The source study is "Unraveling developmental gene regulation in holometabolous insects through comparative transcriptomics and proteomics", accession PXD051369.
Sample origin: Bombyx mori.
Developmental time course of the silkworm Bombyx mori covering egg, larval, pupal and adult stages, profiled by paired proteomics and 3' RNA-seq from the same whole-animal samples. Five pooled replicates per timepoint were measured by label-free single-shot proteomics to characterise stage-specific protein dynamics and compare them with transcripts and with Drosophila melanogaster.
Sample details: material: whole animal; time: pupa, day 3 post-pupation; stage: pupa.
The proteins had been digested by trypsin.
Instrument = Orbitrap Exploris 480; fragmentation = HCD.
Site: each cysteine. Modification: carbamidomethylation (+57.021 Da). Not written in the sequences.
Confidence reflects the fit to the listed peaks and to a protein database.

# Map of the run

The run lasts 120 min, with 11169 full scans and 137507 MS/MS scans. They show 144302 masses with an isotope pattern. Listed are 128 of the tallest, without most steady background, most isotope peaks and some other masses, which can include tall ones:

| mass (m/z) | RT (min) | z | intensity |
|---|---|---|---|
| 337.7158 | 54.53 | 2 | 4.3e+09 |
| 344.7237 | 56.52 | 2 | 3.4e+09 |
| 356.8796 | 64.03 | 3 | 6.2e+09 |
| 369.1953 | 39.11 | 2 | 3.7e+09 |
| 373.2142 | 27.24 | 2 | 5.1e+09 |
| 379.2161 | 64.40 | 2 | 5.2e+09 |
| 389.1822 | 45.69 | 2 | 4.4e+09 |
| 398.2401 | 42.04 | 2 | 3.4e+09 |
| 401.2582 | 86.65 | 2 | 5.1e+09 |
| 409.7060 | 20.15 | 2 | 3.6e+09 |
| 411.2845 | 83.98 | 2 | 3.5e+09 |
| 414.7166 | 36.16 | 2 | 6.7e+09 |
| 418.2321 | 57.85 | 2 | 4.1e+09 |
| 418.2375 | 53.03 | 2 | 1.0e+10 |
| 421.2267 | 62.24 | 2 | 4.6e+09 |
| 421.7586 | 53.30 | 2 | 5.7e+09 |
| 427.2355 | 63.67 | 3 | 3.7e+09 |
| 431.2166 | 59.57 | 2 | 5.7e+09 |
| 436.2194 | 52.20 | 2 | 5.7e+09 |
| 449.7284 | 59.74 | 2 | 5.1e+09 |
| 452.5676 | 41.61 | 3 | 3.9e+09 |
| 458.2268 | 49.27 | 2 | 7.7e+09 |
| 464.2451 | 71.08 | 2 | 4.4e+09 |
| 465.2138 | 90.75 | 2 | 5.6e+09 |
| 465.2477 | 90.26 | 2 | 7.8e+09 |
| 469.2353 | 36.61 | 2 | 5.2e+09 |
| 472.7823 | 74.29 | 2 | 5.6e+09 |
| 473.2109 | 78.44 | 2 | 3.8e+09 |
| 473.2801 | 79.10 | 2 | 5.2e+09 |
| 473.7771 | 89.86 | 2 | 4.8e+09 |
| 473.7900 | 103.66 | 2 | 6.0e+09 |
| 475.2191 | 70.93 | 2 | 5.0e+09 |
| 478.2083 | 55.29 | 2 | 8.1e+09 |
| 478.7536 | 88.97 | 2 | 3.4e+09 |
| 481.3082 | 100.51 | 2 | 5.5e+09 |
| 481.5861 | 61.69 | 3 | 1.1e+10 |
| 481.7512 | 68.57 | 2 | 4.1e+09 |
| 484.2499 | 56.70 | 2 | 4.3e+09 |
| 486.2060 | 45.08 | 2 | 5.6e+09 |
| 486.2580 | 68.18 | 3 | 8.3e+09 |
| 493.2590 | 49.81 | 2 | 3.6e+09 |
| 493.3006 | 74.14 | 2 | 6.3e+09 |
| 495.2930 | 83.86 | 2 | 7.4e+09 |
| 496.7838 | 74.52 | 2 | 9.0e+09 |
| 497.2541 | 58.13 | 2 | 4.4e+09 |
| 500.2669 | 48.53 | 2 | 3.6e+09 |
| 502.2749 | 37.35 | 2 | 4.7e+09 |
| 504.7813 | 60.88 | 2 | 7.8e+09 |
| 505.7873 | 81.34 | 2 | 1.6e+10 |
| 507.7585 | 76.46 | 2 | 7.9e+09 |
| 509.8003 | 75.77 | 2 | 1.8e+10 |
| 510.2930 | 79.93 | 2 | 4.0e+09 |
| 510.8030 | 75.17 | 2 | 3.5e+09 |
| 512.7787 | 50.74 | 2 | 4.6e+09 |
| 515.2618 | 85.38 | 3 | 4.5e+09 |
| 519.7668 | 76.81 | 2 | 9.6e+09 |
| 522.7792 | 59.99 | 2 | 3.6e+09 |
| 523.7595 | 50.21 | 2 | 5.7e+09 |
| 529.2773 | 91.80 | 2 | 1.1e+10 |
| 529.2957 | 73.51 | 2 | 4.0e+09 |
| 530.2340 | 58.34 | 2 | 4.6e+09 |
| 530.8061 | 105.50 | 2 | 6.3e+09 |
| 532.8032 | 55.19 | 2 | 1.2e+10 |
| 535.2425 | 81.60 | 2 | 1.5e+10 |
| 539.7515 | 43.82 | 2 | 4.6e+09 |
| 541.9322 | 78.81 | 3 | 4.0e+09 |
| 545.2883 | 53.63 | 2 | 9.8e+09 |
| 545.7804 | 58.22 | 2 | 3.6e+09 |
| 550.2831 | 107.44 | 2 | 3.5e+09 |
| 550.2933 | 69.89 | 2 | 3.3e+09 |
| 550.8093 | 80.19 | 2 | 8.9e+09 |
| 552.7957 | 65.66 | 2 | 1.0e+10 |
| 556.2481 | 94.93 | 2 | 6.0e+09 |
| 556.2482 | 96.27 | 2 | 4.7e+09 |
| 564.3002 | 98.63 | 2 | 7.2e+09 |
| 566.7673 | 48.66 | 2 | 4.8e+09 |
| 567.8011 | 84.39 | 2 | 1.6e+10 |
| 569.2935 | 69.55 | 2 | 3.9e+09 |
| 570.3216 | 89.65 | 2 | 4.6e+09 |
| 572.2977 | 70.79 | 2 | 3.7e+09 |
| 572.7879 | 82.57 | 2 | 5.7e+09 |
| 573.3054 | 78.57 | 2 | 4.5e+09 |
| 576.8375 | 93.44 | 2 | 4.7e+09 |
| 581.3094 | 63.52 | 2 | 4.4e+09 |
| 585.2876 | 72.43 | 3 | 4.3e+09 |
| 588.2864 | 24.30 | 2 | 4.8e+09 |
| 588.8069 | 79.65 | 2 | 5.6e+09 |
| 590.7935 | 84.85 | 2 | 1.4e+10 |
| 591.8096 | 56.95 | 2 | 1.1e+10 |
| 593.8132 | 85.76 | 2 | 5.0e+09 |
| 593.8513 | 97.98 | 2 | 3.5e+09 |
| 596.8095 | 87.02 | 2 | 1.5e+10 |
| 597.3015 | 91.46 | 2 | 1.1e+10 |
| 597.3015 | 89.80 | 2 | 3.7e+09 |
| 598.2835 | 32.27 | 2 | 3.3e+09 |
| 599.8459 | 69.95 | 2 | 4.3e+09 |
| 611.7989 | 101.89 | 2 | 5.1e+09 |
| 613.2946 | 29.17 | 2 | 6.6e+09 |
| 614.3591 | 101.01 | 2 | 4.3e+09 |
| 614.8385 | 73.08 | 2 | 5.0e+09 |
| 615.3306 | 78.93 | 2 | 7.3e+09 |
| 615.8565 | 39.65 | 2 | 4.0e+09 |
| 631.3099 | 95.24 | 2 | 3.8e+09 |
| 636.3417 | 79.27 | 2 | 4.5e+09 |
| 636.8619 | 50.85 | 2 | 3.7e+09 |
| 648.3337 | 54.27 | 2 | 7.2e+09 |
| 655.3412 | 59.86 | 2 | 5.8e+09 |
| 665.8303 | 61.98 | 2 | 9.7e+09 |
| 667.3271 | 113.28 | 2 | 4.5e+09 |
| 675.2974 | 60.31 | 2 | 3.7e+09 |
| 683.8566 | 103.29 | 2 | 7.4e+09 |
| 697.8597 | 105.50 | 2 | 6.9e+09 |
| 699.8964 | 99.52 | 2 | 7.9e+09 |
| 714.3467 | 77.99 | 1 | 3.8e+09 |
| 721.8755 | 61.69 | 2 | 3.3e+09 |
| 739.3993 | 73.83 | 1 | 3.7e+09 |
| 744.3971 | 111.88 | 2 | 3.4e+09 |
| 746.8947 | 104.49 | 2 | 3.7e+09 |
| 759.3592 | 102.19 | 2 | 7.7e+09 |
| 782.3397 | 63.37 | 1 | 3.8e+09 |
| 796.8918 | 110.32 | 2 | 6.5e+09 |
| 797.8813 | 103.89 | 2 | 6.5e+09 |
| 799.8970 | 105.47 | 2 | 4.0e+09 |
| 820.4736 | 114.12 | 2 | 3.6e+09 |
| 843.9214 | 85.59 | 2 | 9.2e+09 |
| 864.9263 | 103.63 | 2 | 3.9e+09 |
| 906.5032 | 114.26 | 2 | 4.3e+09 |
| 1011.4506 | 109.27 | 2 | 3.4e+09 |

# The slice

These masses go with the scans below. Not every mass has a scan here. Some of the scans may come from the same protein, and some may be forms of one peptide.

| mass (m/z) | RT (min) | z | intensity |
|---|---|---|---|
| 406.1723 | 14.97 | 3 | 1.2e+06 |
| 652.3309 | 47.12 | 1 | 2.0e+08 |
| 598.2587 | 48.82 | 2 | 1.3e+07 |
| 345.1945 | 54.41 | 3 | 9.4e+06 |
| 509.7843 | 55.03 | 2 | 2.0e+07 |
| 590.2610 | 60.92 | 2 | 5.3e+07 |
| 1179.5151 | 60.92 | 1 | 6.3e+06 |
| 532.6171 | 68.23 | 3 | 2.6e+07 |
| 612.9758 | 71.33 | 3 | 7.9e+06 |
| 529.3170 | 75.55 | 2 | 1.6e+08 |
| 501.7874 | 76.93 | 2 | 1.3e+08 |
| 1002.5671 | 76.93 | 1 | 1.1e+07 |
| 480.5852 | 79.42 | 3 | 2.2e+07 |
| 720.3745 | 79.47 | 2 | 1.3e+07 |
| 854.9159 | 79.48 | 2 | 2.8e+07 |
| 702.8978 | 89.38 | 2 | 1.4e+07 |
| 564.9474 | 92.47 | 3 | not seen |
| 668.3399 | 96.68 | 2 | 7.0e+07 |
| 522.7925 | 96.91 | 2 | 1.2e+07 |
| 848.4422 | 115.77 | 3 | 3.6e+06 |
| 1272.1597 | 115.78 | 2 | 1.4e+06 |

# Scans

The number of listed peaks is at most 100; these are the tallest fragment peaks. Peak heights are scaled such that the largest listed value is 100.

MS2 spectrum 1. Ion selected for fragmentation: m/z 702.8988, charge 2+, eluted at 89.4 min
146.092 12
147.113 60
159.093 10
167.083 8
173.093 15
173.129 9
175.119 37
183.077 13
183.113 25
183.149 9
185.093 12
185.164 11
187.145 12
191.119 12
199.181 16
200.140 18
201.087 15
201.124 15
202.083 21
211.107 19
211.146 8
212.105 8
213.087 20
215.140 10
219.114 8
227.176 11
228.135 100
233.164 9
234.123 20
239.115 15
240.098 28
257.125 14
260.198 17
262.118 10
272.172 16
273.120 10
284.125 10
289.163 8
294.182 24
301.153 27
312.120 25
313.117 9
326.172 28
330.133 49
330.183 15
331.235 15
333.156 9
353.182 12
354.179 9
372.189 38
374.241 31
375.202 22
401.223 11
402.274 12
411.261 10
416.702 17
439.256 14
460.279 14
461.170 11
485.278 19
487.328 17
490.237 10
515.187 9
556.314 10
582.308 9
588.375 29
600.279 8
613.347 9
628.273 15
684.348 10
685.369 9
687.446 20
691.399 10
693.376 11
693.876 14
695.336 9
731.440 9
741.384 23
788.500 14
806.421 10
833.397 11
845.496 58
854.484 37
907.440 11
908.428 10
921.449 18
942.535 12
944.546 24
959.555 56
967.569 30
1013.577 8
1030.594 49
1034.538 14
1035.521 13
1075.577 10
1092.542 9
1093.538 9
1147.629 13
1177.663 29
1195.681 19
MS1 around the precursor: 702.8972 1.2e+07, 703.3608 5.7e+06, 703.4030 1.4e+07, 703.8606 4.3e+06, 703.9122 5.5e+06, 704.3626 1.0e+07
Putative IDs:
#1 LNFANGTVTLGGIK - very high, 99%
Marked peaks: y1 = 147.113 | a2 = 200.140 | b2-NH3 = 211.107 | b2 = 228.135 | y2 = 260.198 | internal NGT = 273.120 | internal NFA = 333.156 | internal NGTV = 372.189 | y4 = 374.241 | b3 = 375.202 | y5 = 487.328 | y6 = 588.375 | b6-NH3 = 600.279 | y7 = 687.446 | y10-NH3 = 942.535 | y10 = 959.555 | y11 = 1030.594 | y12 = 1177.663
Likely interfering peptide: LPDIILQNQVPR (2+, m/z 703.41): y1 = 175.119 | b2 = 211.146 | y2 = 272.172 | b3 = 326.172 | b4 = 439.256 | y5 = 613.347 | y7 = 854.484 | y8 = 967.569 | y10 = 1195.681

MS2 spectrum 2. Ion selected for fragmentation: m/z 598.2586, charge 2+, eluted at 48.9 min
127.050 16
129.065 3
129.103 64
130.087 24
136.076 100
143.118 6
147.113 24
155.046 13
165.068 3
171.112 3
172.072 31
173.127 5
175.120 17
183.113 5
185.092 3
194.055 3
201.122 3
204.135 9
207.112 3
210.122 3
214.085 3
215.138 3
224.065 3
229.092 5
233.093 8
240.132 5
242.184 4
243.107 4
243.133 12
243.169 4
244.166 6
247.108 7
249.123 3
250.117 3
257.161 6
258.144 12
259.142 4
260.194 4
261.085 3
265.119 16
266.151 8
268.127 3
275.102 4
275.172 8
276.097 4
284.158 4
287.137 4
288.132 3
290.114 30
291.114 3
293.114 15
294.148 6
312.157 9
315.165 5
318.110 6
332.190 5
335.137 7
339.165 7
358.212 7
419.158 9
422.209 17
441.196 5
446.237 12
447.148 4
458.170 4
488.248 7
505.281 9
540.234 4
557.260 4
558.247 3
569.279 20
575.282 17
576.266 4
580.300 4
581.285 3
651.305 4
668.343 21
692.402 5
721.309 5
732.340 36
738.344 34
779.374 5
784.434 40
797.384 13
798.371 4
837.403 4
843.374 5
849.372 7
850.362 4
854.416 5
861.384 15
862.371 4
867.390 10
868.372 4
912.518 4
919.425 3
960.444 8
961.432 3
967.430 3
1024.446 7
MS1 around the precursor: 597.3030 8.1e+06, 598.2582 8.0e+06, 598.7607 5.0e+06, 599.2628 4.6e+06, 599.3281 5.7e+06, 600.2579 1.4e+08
Putative IDs:
#1 GNYEYFM(+15.99)QK - very high, 99%
Marked peaks: y1-H2O = 129.103 | y1-NH3 = 130.087 | Y immonium = 136.076 | y1 = 147.113 | b2-NH3 = 155.046 | b2 = 172.072 | y2-H2O = 257.161 | y2-NH3 = 258.144 | y2 = 275.172 | b3-NH3 = 318.110 | b3 = 335.137 | y3-CH4SO = 358.212 | y3 = 422.209 | b4-NH3 = 447.148 | y4-CH4SO = 505.281 | y4 = 569.279 | y5-CH4SO = 668.343 | y5 = 732.340 | y6-CH4SO = 797.384 | y6-H2O = 843.374 | y6 = 861.384 | y7-CH4SO = 960.444 | y7 = 1024.446

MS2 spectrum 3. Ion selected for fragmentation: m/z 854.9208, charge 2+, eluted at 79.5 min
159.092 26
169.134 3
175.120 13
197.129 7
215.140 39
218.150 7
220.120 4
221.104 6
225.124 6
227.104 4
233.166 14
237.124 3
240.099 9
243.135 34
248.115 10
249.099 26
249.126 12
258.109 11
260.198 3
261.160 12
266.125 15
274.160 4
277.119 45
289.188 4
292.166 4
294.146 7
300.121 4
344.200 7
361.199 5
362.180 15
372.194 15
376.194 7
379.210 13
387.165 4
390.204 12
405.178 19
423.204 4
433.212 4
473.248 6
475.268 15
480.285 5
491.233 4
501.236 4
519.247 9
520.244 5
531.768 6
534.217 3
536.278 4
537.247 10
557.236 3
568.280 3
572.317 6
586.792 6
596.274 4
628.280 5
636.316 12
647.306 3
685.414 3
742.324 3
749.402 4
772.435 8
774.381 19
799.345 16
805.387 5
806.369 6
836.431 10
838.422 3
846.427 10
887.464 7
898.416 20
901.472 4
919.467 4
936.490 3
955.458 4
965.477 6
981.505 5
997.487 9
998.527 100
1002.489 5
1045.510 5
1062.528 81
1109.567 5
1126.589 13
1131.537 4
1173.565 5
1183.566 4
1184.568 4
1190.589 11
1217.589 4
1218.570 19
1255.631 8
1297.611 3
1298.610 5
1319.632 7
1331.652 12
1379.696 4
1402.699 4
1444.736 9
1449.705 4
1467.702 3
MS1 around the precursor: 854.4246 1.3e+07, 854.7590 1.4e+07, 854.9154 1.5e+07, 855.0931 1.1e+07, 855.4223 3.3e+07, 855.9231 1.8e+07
Putative IDs:
#1 EIFEQPESIVNTM(+15.99)R - high, 90%
Marked peaks: y1 = 175.120 | a2 = 215.140 | b2-H2O = 225.124 | b2 = 243.135 | b3-H2O = 372.194 | internal FEQ-H2O = 387.165 | b3 = 390.204 | internal FEQ = 405.178 | y3 = 423.204 | y4-CH4SO = 473.248 | b4-H2O = 501.236 | b4 = 519.247 | y9 2+ = 531.768 | y4 = 537.247 | y5-CH4SO = 572.317 | y10-H2O 2+ = 586.792 | y5 = 636.316 | b5 = 647.306 | y6 = 749.402 | y7-CH4SO = 772.435 | y7 = 836.431 | y8-CH4SO = 901.472 | y8 = 965.477 | y9-CH4SO = 998.527 | y9-NH3 = 1045.510 | y9 = 1062.528 | y10-CH4SO = 1126.589 | y10-NH3 = 1173.565 | y10 = 1190.589 | y11-CH4SO = 1255.631 | y11 = 1319.632 | y12-CH4SO = 1402.699
Likely interfering peptide: FLTYKPVDQTANWVVGNHDNSR (3+, m/z 854.42): b2 = 261.160 | y3 = 376.194 | y5 = 628.280 | y6 = 742.324 | y7 = 799.345 | y8 = 898.416 | y9 = 997.487 | y10 = 1183.566 | y11 = 1297.611

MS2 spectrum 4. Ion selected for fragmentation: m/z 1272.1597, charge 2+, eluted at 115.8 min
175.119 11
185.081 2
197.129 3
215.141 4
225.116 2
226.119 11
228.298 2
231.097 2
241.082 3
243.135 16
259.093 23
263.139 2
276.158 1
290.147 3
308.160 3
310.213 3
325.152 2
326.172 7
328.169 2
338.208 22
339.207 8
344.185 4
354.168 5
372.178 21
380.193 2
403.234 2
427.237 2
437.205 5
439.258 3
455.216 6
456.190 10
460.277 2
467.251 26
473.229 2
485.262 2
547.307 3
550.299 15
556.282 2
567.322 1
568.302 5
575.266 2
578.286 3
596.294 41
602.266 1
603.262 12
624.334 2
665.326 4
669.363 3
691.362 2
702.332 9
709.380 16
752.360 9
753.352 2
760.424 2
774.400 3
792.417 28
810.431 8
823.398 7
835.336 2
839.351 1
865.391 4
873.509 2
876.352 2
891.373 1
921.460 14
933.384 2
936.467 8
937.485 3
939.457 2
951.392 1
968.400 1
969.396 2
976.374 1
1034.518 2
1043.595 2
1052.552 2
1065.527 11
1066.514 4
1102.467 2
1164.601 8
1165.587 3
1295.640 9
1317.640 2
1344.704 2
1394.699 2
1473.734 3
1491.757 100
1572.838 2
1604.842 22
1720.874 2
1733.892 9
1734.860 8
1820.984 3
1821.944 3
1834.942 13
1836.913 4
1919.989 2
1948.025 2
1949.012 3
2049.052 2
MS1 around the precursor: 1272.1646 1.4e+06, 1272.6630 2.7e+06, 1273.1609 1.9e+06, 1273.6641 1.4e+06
Putative IDs:
#1 (-17.03)-QLLEELTELPVMVELASDFLDR - high, 90%
Marked peaks: y1 = 175.119 | a2 = 197.129 | internal LT = 215.141 | internal TE = 231.097 | internal EE-H2O = 241.082 | internal LE = 243.135 | internal EE = 259.093 | y2 = 290.147 | a3 = 310.213 | internal ELT-H2O = 326.172 | internal PVM = 328.169 | b3 = 338.208 | internal ELT = 344.185 | internal LEE-H2O = 354.168 | internal LEE = 372.178 | y3 = 403.234 | internal PVMV = 427.237 | a4 = 439.258 | b4 = 467.251 | internal EELT = 473.229 | internal LLEE = 485.262 | y4 = 550.299 | internal PVMVE = 556.282 | a5 = 568.302 | b5-H2O = 578.286 | b5 = 596.294 | y5 = 665.326 | internal PVMVEL = 669.363 | b6-H2O = 691.362 | b6 = 709.380 | y6 = 752.360 | b7-H2O = 792.417 | b7 = 810.431 | y7 = 823.398 | b8-H2O = 921.460 | y8 = 936.467 | b8 = 939.457 | b9 = 1052.552 | y9 = 1065.527 | y10 = 1164.601 | y11 = 1295.640 | y12 = 1394.699 | y13-H2O = 1473.734 | y13 = 1491.757 | y14 = 1604.842 | y15 = 1733.892 | y16 = 1834.942 | y17 = 1948.025

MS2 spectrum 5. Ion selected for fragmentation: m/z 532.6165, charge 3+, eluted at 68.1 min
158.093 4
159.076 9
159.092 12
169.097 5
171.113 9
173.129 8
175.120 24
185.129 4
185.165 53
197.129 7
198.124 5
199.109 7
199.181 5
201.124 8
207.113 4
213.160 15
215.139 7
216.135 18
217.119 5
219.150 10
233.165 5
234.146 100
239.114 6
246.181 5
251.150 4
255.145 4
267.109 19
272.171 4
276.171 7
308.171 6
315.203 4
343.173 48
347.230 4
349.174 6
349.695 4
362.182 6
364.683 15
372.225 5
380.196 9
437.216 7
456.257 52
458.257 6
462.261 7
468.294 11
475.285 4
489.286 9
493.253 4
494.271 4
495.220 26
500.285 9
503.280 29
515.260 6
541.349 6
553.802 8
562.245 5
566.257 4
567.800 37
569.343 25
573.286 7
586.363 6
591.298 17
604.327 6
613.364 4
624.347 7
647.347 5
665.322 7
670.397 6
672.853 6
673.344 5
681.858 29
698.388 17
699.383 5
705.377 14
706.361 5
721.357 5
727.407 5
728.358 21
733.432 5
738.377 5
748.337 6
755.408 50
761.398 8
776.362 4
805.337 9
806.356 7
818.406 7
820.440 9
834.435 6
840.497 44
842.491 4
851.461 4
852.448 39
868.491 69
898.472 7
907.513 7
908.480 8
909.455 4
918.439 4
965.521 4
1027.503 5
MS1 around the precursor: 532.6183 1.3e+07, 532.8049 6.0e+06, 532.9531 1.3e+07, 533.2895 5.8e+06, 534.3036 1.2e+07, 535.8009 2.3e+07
Putative IDs:
#1 RADIIEGLHELDSK - very high, 99%
Marked peaks: internal GL = 171.113 | y2-H2O = 216.135 | y2-NH3 = 217.119 | y2 = 234.146 | internal HE-CO = 239.114 | internal LH = 251.150 | internal HE = 267.109 | b5-H2O 2+ = 276.171 | internal GLH = 308.171 | b3 = 343.173 | y3 = 349.174 | b6 2+ = 349.695 | internal LHE-H2O = 362.182 | y6 2+ = 364.683 | internal LHE = 380.196 | internal EGLH = 437.216 | b4 = 456.257 | y4 = 462.261 | b9-H2O 2+ = 494.271 | internal HELD = 495.220 | b9 2+ = 503.280 | a5 = 541.349 | b10 2+ = 567.800 | b5 = 569.343 | y5-H2O = 573.286 | y5 = 591.298 | b11 2+ = 624.347 | b12-H2O 2+ = 672.853 | b12-NH3 2+ = 673.344 | b12 2+ = 681.858 | b6 = 698.388 | a7 = 727.407 | y6 = 728.358 | b7-NH3 = 738.377 | b7 = 755.408 | a8 = 840.497 | b8-NH3 = 851.461 | b8 = 868.491 | y8 = 898.472 | y9 = 1027.503

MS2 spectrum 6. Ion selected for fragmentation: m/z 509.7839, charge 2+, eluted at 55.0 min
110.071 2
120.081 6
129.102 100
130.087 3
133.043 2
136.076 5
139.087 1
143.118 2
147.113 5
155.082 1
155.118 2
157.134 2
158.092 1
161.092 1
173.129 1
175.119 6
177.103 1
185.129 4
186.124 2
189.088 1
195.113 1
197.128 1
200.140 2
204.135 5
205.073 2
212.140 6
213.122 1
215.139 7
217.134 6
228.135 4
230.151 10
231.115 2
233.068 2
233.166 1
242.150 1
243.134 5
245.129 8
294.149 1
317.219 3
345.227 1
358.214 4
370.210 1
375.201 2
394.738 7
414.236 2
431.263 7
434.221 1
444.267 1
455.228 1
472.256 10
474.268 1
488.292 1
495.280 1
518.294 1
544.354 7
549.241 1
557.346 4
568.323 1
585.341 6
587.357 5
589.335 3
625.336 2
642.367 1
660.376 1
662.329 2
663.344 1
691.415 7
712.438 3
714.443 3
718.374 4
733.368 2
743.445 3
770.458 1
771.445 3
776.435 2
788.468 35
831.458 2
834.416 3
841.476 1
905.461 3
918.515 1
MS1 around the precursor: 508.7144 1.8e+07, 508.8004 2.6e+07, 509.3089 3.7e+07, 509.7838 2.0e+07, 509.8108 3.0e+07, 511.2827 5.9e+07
Putative IDs:
#1 LELQQIM(+15.99)K - high, 90%
Marked peaks: y1-H2O = 129.102 | y1-NH3 = 130.087 | y1 = 147.113 | a2 = 215.139 | b2 = 243.134 | y2 = 294.149 | y5 = 663.344 | y6-CH4SO = 712.438 | y6 = 776.435 | y7-CH4SO = 841.476
Likely interfering peptide: TKPFLNLGK (2+, m/z 509.31): y2 = 204.135 | b2 = 230.151 | y3 = 317.219 | y4 = 431.263 | b4 = 474.268 | b5 = 587.357 | y6 = 691.415 | y7 = 788.468

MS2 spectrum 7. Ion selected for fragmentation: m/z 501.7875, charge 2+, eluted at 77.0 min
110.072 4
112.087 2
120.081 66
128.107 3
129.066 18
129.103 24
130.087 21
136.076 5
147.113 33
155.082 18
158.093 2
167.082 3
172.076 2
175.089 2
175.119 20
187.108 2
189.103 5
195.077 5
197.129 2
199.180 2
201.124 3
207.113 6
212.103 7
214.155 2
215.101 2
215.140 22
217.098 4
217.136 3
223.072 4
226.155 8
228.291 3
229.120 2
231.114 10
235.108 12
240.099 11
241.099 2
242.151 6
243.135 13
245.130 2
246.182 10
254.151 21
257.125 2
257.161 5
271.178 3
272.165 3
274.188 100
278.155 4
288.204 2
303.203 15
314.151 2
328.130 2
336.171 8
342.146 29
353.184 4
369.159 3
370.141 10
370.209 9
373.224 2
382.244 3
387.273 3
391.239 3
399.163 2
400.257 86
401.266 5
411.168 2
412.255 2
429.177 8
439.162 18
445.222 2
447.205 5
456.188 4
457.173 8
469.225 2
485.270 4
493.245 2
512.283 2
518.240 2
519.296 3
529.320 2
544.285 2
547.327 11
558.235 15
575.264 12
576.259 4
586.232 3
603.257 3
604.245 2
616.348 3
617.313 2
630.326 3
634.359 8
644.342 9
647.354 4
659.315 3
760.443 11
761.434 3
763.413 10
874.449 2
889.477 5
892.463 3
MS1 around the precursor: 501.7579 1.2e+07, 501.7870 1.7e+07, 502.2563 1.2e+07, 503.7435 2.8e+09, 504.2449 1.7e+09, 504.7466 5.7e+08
Against scan 6, the neutral mass is about 15.99 Da lighter. Recurring here: scan 6's b2 and y1. Shifted by that mass: that scan's y2 to 278.155, y5 to 647.354, y6 to 760.443.
Putative IDs:
#1 LELQQIMK - high, 90%
Marked peaks: y1-H2O = 129.103 | y1-NH3 = 130.087 | y1 = 147.113 | a2 = 215.140 | b2 = 243.135 | y2 = 278.155 | y3 = 391.239 | y4 = 519.296 | y5-NH3 = 630.326 | y5 = 647.354 | y6 = 760.443 | y7 = 889.477

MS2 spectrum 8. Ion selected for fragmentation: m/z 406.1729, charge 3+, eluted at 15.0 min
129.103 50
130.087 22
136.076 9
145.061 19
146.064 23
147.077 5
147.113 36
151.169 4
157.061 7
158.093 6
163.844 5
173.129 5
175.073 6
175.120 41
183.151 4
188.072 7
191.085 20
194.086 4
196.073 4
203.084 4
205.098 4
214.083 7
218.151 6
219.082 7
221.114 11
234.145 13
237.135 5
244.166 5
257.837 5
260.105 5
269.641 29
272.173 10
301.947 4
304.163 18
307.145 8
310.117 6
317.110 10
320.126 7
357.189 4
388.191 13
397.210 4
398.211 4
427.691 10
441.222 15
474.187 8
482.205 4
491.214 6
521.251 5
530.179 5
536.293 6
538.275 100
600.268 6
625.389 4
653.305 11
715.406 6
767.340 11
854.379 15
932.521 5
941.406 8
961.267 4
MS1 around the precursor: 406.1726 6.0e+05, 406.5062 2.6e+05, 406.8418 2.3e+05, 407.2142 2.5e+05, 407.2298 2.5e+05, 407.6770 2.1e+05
Putative IDs:
#1 MSGSSNDPHER - very high, 99%
Marked peaks: internal SG = 145.061 | internal SS-CO = 147.077 | internal SS-H2O = 157.061 | y1-NH3 = 158.093 | internal SS = 175.073 | y1 = 175.120 | a2 = 191.085 | b2 = 219.082 | y3 2+ = 221.114 | y4 2+ = 269.641 | y2 = 304.163 | internal SND = 317.110 | y7 2+ = 427.691 | y3 = 441.222 | y9-NH3 2+ = 491.214 | y4-NH3 = 521.251 | y4 = 538.275 | y5 = 653.305 | y6 = 767.340 | y7 = 854.379 | y8 = 941.406

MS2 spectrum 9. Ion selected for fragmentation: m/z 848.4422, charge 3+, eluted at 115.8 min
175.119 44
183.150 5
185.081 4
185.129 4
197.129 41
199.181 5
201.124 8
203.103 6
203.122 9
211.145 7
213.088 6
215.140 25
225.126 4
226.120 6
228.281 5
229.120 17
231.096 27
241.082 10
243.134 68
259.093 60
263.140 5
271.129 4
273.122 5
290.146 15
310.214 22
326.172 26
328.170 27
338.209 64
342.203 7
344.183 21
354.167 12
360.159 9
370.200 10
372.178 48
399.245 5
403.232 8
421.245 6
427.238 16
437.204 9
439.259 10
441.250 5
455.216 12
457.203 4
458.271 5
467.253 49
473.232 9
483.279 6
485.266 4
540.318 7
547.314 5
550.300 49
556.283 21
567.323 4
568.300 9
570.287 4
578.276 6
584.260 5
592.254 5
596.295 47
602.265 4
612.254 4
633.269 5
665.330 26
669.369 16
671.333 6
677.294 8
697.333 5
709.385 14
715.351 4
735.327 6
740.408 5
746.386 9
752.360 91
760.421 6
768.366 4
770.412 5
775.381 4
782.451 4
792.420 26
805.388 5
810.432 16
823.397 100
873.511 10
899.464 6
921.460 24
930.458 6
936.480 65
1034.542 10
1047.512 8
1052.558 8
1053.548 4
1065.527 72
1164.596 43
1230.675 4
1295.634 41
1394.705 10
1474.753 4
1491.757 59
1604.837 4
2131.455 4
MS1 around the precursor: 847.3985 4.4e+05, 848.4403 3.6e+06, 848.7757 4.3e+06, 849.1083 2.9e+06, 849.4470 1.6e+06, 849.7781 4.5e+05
The same neutral mass as scan 4, at another charge and at about the same time. Recurring here: scan 4's y7, y8, y9, y10, y11, y12, y13 and y14.
Putative IDs:
#1 (-17.03)-QLLEELTELPVMVELASDFLDR - high, 90%
Marked peaks: y1 = 175.119 | internal LP-CO = 183.150 | internal LA = 185.129 | a2 = 197.129 | internal VE-CO = 201.124 | internal LP = 211.145 | internal LT = 215.140 | b2 = 225.126 | internal VE = 229.120 | internal EE-H2O = 241.082 | internal LE = 243.134 | internal EE = 259.093 | y2-NH3 = 273.122 | y2 = 290.146 | a3 = 310.214 | internal ELT-H2O = 326.172 | internal PVM = 328.170 | b3 = 338.209 | internal VEL = 342.203 | internal ELT = 344.183 | internal LEE-H2O = 354.167 | internal MVE = 360.159 | internal LEE = 372.178 | y3 = 403.232 | internal PVMV = 427.238 | a4 = 439.259 | b4 = 467.253 | internal LLEE = 485.266 | y4 = 550.300 | internal PVMVE = 556.283 | a5 = 568.300 | b5 = 596.295 | y5 = 665.330 | internal PVMVEL = 669.369 | b6 = 709.385 | y6-NH3 = 735.327 | y13 2+ = 746.386 | y6 = 752.360 | b7-H2O = 792.420 | y7-H2O = 805.388 | b7 = 810.432 | y7 = 823.397 | b8-H2O = 921.460 | y8 = 936.480 | b9-H2O = 1034.542 | y9-H2O = 1047.512 | b9 = 1052.558 | y9 = 1065.527 | y10 = 1164.596 | b11-H2O = 1230.675 | y11 = 1295.634 | y12 = 1394.705 | y13 = 1491.757 | y14 = 1604.837

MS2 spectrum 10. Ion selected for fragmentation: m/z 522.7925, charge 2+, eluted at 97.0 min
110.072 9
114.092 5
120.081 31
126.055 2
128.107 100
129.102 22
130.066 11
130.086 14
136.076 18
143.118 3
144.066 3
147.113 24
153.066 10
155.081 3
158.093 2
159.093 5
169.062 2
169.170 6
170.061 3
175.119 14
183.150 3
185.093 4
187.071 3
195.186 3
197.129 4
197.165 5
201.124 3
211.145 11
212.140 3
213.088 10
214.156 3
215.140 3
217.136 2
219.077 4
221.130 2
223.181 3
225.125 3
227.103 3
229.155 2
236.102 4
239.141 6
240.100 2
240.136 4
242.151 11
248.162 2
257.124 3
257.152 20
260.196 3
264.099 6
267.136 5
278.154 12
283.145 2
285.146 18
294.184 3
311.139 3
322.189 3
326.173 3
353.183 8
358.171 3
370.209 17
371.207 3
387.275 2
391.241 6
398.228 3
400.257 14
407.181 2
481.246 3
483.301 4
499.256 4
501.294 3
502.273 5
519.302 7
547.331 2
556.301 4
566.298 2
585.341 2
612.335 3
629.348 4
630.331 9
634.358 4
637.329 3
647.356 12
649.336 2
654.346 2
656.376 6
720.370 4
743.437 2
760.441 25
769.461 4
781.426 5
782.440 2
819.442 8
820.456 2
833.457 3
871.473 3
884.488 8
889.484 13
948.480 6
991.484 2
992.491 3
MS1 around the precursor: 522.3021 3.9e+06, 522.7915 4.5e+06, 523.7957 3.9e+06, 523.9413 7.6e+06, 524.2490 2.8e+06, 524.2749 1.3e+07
Relative to scan 7, this peptide measures about 42.01 Da heavier. Recurring here: scan 7's y1, y2, y3, y4, y5, y6 and y7. Moved by the same mass: scan 7's b2 to 285.146.
Putative IDs:
#1 (+42.01)-LELQQIMK - high, 85%
#2 anything else - very low, 15%
Marked peaks: a1 = 128.107 | y1-H2O = 129.102 | y1-NH3 = 130.086 | y1 = 147.113 | a2 = 257.152 | b2-H2O = 267.136 | y2 = 278.154 | b2 = 285.146 | internal LQQ = 370.209 | y3 = 391.241 | b3 = 398.228 | internal ELQQ = 499.256 | y4-NH3 = 502.273 | y4 = 519.302 | y5-NH3 = 630.331 | y5 = 647.356 | b5 = 654.346 | y6 = 760.441 | y7-H2O = 871.473 | y7 = 889.484

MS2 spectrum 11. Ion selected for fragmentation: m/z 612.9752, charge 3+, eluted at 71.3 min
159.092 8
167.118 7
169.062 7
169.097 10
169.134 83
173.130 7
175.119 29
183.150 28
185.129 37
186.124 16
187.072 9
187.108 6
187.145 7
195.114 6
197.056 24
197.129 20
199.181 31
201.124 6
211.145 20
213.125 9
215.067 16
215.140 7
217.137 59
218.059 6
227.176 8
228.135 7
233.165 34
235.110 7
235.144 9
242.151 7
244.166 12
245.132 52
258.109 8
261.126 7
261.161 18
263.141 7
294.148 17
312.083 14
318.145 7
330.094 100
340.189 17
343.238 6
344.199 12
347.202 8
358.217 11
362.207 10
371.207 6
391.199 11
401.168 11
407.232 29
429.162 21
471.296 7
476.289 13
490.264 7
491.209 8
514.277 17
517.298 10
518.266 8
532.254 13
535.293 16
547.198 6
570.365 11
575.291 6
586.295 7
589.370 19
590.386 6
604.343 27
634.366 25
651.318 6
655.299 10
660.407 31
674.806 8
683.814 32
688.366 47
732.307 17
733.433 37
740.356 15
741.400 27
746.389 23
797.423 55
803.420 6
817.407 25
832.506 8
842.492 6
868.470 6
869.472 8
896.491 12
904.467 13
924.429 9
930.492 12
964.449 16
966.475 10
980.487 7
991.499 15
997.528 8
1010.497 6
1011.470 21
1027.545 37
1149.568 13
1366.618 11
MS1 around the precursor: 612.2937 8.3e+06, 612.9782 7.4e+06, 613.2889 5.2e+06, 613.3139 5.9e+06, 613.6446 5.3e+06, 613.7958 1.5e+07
Putative IDs:
#1 LMLIGCGTSYHSAVATR - very high, 99%
Marked peaks: y1 = 175.119 | a2 = 217.137 | internal AVA = 242.151 | b2 = 245.132 | y3 = 347.202 | b3 = 358.217 | y7 2+ = 371.207 | y11 2+ = 575.291 | y6 = 604.343 | y12 2+ = 655.299 | y13-H2O 2+ = 674.806 | y13 2+ = 683.814 | y14 2+ = 740.356 | y7 = 741.400 | y8 = 904.467 | y9 = 991.499 | y11 = 1149.568 | y13 = 1366.618

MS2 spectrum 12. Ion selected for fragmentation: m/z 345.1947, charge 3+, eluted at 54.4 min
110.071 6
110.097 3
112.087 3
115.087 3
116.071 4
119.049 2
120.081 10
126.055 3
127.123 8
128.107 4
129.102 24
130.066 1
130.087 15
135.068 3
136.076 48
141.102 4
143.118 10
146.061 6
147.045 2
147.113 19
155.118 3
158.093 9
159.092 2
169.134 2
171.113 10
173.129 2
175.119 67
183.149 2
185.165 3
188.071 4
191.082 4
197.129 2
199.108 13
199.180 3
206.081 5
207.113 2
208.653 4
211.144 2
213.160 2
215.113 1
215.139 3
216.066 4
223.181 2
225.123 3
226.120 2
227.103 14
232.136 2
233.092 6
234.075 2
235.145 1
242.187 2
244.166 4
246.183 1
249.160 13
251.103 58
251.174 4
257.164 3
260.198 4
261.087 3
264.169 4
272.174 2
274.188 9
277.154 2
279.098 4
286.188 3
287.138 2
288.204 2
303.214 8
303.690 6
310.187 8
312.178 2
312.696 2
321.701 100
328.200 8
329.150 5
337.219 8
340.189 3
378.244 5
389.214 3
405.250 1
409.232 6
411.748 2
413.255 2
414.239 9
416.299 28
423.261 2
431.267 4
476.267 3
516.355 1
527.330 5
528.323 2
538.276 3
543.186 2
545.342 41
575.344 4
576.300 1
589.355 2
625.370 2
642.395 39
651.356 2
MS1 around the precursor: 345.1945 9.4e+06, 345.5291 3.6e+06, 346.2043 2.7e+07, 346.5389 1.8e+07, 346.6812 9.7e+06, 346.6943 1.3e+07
Putative IDs:
#1 DYIPEIKR - very high, 99%
Marked peaks: R-NH3 immonium = 112.087 | Y immonium = 136.076 | y1-NH3 = 158.093 | y1 = 175.119 | internal IP-CO = 183.149 | internal PE-CO = 199.108 | y3 2+ = 208.653 | internal IP = 211.144 | internal PE = 227.103 | internal IK = 242.187 | internal YI-CO = 249.160 | a2 = 251.103 | b2-H2O = 261.087 | y4-H2O 2+ = 264.169 | internal YI = 277.154 | b2 = 279.098 | y2-NH3 = 286.188 | y2 = 303.214 | y5-H2O 2+ = 312.696 | y5 2+ = 321.701 | internal IPE = 340.189 | y6 2+ = 378.244 | y3 = 416.299 | y4-H2O = 527.330 | y4 = 545.342 | y5-NH3 = 625.370 | y5 = 642.395

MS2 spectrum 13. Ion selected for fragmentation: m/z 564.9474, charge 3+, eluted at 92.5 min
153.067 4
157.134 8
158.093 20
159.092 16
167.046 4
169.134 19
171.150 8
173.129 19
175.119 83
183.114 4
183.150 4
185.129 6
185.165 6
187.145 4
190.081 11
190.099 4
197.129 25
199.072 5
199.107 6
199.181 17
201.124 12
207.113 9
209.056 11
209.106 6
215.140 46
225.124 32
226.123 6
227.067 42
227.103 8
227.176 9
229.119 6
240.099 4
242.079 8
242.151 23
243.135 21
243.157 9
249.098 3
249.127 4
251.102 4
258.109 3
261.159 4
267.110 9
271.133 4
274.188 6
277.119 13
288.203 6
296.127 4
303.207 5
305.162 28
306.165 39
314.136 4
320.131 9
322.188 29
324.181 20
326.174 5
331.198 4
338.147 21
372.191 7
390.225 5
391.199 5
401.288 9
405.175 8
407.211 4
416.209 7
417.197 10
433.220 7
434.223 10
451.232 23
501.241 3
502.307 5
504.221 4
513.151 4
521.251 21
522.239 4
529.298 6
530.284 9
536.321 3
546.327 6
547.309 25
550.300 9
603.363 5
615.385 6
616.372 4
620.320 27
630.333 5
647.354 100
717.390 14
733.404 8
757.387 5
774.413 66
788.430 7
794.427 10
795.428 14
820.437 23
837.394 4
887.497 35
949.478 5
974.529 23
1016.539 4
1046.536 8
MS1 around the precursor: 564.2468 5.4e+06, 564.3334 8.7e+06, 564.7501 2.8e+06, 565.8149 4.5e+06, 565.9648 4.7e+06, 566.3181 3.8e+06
Against scan 3, the neutral mass is about 16.01 Da lighter. Shared peaks include scan 3's b2 and y1. Moved by the same mass: scan 3's y4 to 521.251, y5 to 620.320, y6 to 733.404, y7 to 820.437, y8 to 949.478.
Putative IDs:
#1 EIFEQPESIVNTMR - very high, 99%
Marked peaks: y1-NH3 = 158.093 | y1 = 175.119 | a2 = 215.140 | b2-H2O = 225.124 | b2 = 243.135 | internal PES-H2O = 296.127 | internal PES = 314.136 | b3-H2O = 372.191 | y3 = 407.211 | b4-H2O = 501.241 | y4-NH3 = 504.221 | y4 = 521.251 | y5 = 620.320 | y6 = 733.404 | y7 = 820.437 | y8 = 949.478 | y9 = 1046.536

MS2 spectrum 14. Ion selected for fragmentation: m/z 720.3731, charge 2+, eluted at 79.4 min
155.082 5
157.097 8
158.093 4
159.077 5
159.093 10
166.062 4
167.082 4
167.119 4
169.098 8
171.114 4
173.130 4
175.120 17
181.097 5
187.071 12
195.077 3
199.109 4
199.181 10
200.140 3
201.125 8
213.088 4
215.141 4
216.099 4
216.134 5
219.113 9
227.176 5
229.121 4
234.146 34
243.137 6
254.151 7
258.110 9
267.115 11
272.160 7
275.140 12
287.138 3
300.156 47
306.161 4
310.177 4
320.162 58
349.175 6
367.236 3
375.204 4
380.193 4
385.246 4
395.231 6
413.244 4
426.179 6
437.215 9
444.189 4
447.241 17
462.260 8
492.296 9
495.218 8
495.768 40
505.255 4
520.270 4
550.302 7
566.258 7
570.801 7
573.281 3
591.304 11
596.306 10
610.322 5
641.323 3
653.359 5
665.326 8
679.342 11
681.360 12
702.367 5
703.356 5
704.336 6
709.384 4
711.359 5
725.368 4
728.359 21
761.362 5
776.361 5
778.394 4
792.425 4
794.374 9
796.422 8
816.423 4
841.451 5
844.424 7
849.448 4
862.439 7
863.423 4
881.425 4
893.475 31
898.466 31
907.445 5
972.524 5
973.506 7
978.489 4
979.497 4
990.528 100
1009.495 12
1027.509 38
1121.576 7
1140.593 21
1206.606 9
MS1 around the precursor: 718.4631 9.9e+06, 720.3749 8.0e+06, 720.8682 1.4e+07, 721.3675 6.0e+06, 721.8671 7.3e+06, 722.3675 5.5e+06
Compared with scan 5, this peptide measures about 156.10 Da lighter. Recurring here: that scan's y2, y3, y4, y5, y6, y8 and y9. Shifted by that mass: scan 5's b3 to 187.071 (b2 here), b4 to 300.156 (b3 here), b5 to 413.244 (b4 here).
Putative IDs:
#1 ADIIEGLHELDSK - very high, 99%
Marked peaks: a2 = 159.077 | b2 = 187.071 | y2-H2O = 216.134 | y2 = 234.146 | a3 = 272.160 | b3 = 300.156 | y3 = 349.175 | internal LHE = 380.193 | a4 = 385.246 | b4-H2O = 395.231 | b4 = 413.244 | internal EGLH = 437.215 | y4 = 462.260 | internal HELD = 495.218 | y9-H2O 2+ = 505.255 | y10 2+ = 570.801 | y5 = 591.304 | y6 = 728.359 | y7 = 841.451 | b8 = 849.448 | y8 = 898.466 | b9 = 978.489 | b9 M+1 = 979.497 | y9-H2O = 1009.495 | y9 = 1027.509 | y10 = 1140.593 | b11 = 1206.606
Likely interfering peptide: GVYMPPSITNAYK (2+, m/z 720.86): b2 = 157.097 | y2 = 310.177 | b3 = 320.162 | y5 = 596.306 | y7 = 796.422 | y8 = 893.475 | y9 = 990.528 | y10 = 1121.576

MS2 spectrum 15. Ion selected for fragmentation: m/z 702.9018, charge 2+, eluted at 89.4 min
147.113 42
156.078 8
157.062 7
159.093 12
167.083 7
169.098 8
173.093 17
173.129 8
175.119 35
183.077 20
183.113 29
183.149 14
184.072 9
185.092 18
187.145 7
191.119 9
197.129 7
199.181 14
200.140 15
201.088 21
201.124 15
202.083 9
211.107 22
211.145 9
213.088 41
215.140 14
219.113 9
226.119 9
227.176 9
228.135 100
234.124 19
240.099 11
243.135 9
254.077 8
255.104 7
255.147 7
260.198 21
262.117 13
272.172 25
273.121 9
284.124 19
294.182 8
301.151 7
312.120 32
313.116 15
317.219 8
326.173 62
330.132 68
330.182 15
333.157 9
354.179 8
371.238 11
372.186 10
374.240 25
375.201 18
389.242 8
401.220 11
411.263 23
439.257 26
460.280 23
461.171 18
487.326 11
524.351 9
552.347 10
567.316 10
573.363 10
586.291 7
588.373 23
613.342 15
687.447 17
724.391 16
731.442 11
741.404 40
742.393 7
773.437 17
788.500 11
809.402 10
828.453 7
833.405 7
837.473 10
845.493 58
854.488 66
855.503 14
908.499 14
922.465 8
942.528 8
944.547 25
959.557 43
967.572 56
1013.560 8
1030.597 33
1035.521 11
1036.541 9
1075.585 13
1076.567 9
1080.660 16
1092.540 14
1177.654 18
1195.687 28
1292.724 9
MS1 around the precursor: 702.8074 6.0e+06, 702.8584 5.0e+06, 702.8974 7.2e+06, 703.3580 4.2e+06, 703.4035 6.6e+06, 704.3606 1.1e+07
The same precursor as scan 1 and at about the same time. The peaks in common include scan 1's y2, y4, y5, y6, y7, y10, y11 and y12.
Putative IDs:
#1 LNFANGTVTLGGIK - high, 90%
Marked peaks: y1 = 147.113 | a2 = 200.140 | b2-NH3 = 211.107 | b2 = 228.135 | y2 = 260.198 | internal NGT = 273.121 | y3 = 317.219 | internal NFA = 333.157 | internal NGTV = 372.186 | y4 = 374.240 | b3 = 375.201 | y5 = 487.326 | y6 = 588.373 | y7 = 687.447 | y8 = 788.500 | y10-NH3 = 942.528 | y10 = 959.557 | y11 = 1030.597 | y12 = 1177.654
Likely interfering peptide: LPDIILQNQVPR (2+, m/z 703.41): y1 = 175.119 | b2 = 211.145 | y2 = 272.172 | b3 = 326.173 | b4 = 439.257 | y5 = 613.342 | y6 = 741.404 | y7 = 854.488 | y8 = 967.572 | y9 = 1080.660 | y10 = 1195.687

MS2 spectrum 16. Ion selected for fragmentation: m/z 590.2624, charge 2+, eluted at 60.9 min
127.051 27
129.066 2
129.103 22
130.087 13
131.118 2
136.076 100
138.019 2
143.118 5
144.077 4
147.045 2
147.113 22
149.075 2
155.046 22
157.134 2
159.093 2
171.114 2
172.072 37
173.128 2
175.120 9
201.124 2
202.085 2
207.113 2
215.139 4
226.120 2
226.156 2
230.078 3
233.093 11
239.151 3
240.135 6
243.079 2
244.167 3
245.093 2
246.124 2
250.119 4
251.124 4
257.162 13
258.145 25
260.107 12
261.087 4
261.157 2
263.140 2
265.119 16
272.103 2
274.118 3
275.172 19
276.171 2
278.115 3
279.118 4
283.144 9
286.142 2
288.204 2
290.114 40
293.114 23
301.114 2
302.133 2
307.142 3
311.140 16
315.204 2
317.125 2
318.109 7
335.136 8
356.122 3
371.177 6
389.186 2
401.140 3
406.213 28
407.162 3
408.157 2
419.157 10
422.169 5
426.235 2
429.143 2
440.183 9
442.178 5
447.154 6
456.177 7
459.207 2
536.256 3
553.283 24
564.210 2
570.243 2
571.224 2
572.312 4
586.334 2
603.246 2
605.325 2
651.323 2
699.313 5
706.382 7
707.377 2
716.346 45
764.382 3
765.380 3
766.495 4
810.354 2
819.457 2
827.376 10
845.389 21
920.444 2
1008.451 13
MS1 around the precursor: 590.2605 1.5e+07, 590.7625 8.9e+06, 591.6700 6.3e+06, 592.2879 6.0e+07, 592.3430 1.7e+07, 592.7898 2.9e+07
Against scan 2, this peptide measures about 15.99 Da lighter. Recurring here: that scan's b2, b3, y1 and y2. Moved by the same mass: that scan's y3 to 406.213, y4 to 553.283, y5 to 716.346, y6 to 845.389, y7 to 1008.451.
Putative IDs:
#1 GNYEYFMQK - very high, 99%
Marked peaks: y1-H2O = 129.103 | y1-NH3 = 130.087 | Y immonium = 136.076 | a2 = 144.077 | y1 = 147.113 | b2-NH3 = 155.046 | b2 = 172.072 | internal NY-CO = 250.119 | y2-H2O = 257.162 | y2-NH3 = 258.145 | internal MQ = 260.107 | internal YE-CO = 265.119 | y2 = 275.172 | internal NY = 278.115 | internal FM = 279.118 | internal YF-CO = 283.144 | internal YE = 293.114 | a3 = 307.142 | internal YF = 311.140 | b3-H2O = 317.125 | b3-NH3 = 318.109 | b3 = 335.136 | y3-NH3 = 389.186 | y3 = 406.213 | internal EYF-H2O = 422.169 | internal EYF = 440.183 | internal YFM = 442.178 | b4-NH3 = 447.154 | internal YEY = 456.177 | y4-NH3 = 536.256 | y4 = 553.283 | internal YFMQ = 570.243 | internal EYFM = 571.224 | internal YEYF = 603.246 | y5-NH3 = 699.313 | y5 = 716.346 | y6-H2O = 827.376 | y6 = 845.389 | y7 = 1008.451

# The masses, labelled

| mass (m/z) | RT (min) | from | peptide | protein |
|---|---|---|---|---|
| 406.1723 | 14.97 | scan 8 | MSGSSNDPHER | glutamine--fructose-6-phosphate transaminase (isomerizing) (A0A8R2ALC1) |
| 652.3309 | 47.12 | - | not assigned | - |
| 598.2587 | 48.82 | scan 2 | GNYEYFM(+15.99)QK | glutamine--fructose-6-phosphate transaminase (isomerizing) (A0A8R2ALC1) |
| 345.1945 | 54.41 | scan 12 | DYIPEIKR | glutamine--fructose-6-phosphate transaminase (isomerizing) (A0A8R2ALC1) |
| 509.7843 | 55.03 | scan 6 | LELQQIM(+15.99)K | glutamine--fructose-6-phosphate transaminase (isomerizing) (A0A8R2ALC1) |
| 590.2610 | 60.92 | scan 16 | GNYEYFMQK | glutamine--fructose-6-phosphate transaminase (isomerizing) (A0A8R2ALC1) |
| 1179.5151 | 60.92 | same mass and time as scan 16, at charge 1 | GNYEYFMQK | glutamine--fructose-6-phosphate transaminase (isomerizing) (A0A8R2ALC1) |
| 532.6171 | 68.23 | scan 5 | RADIIEGLHELDSK | glutamine--fructose-6-phosphate transaminase (isomerizing) (A0A8R2ALC1) |
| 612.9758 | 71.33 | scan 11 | LMLIGCGTSYHSAVATR | glutamine--fructose-6-phosphate transaminase (isomerizing) (A0A8R2ALC1) |
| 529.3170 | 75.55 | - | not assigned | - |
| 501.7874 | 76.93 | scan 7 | LELQQIMK | glutamine--fructose-6-phosphate transaminase (isomerizing) (A0A8R2ALC1) |
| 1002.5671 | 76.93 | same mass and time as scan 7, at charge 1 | LELQQIMK | glutamine--fructose-6-phosphate transaminase (isomerizing) (A0A8R2ALC1) |
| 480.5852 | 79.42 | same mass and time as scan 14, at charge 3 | ADIIEGLHELDSK | glutamine--fructose-6-phosphate transaminase (isomerizing) (A0A8R2ALC1) |
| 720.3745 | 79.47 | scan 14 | ADIIEGLHELDSK | glutamine--fructose-6-phosphate transaminase (isomerizing) (A0A8R2ALC1) |
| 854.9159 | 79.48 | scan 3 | EIFEQPESIVNTM(+15.99)R | glutamine--fructose-6-phosphate transaminase (isomerizing) (A0A8R2ALC1) |
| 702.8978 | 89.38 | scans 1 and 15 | LNFANGTVTLGGIK | glutamine--fructose-6-phosphate transaminase (isomerizing) (A0A8R2ALC1) |
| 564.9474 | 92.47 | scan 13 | EIFEQPESIVNTMR | glutamine--fructose-6-phosphate transaminase (isomerizing) (A0A8R2ALC1) |
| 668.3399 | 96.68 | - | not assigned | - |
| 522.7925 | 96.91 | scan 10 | (+42.01)-LELQQIMK | glutamine--fructose-6-phosphate transaminase (isomerizing) (A0A8R2ALC1) |
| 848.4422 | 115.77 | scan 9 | (-17.03)-QLLEELTELPVMVELASDFLDR | glutamine--fructose-6-phosphate transaminase (isomerizing) (A0A8R2ALC1) |
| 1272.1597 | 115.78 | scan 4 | (-17.03)-QLLEELTELPVMVELASDFLDR | glutamine--fructose-6-phosphate transaminase (isomerizing) (A0A8R2ALC1) |

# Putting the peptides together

- Scans 1, 2, 3, 4, 5, 6, 7, 8, 9, 10, 11, 12, 13, 14, 15 and 16: 10 peptides of glutamine--fructose-6-phosphate transaminase (isomerizing) (101743496, A0A8R2ALC1). These scans cover residues 287-297, 304-334, 337-358, 362-400 and 496-509 of its 674 residues.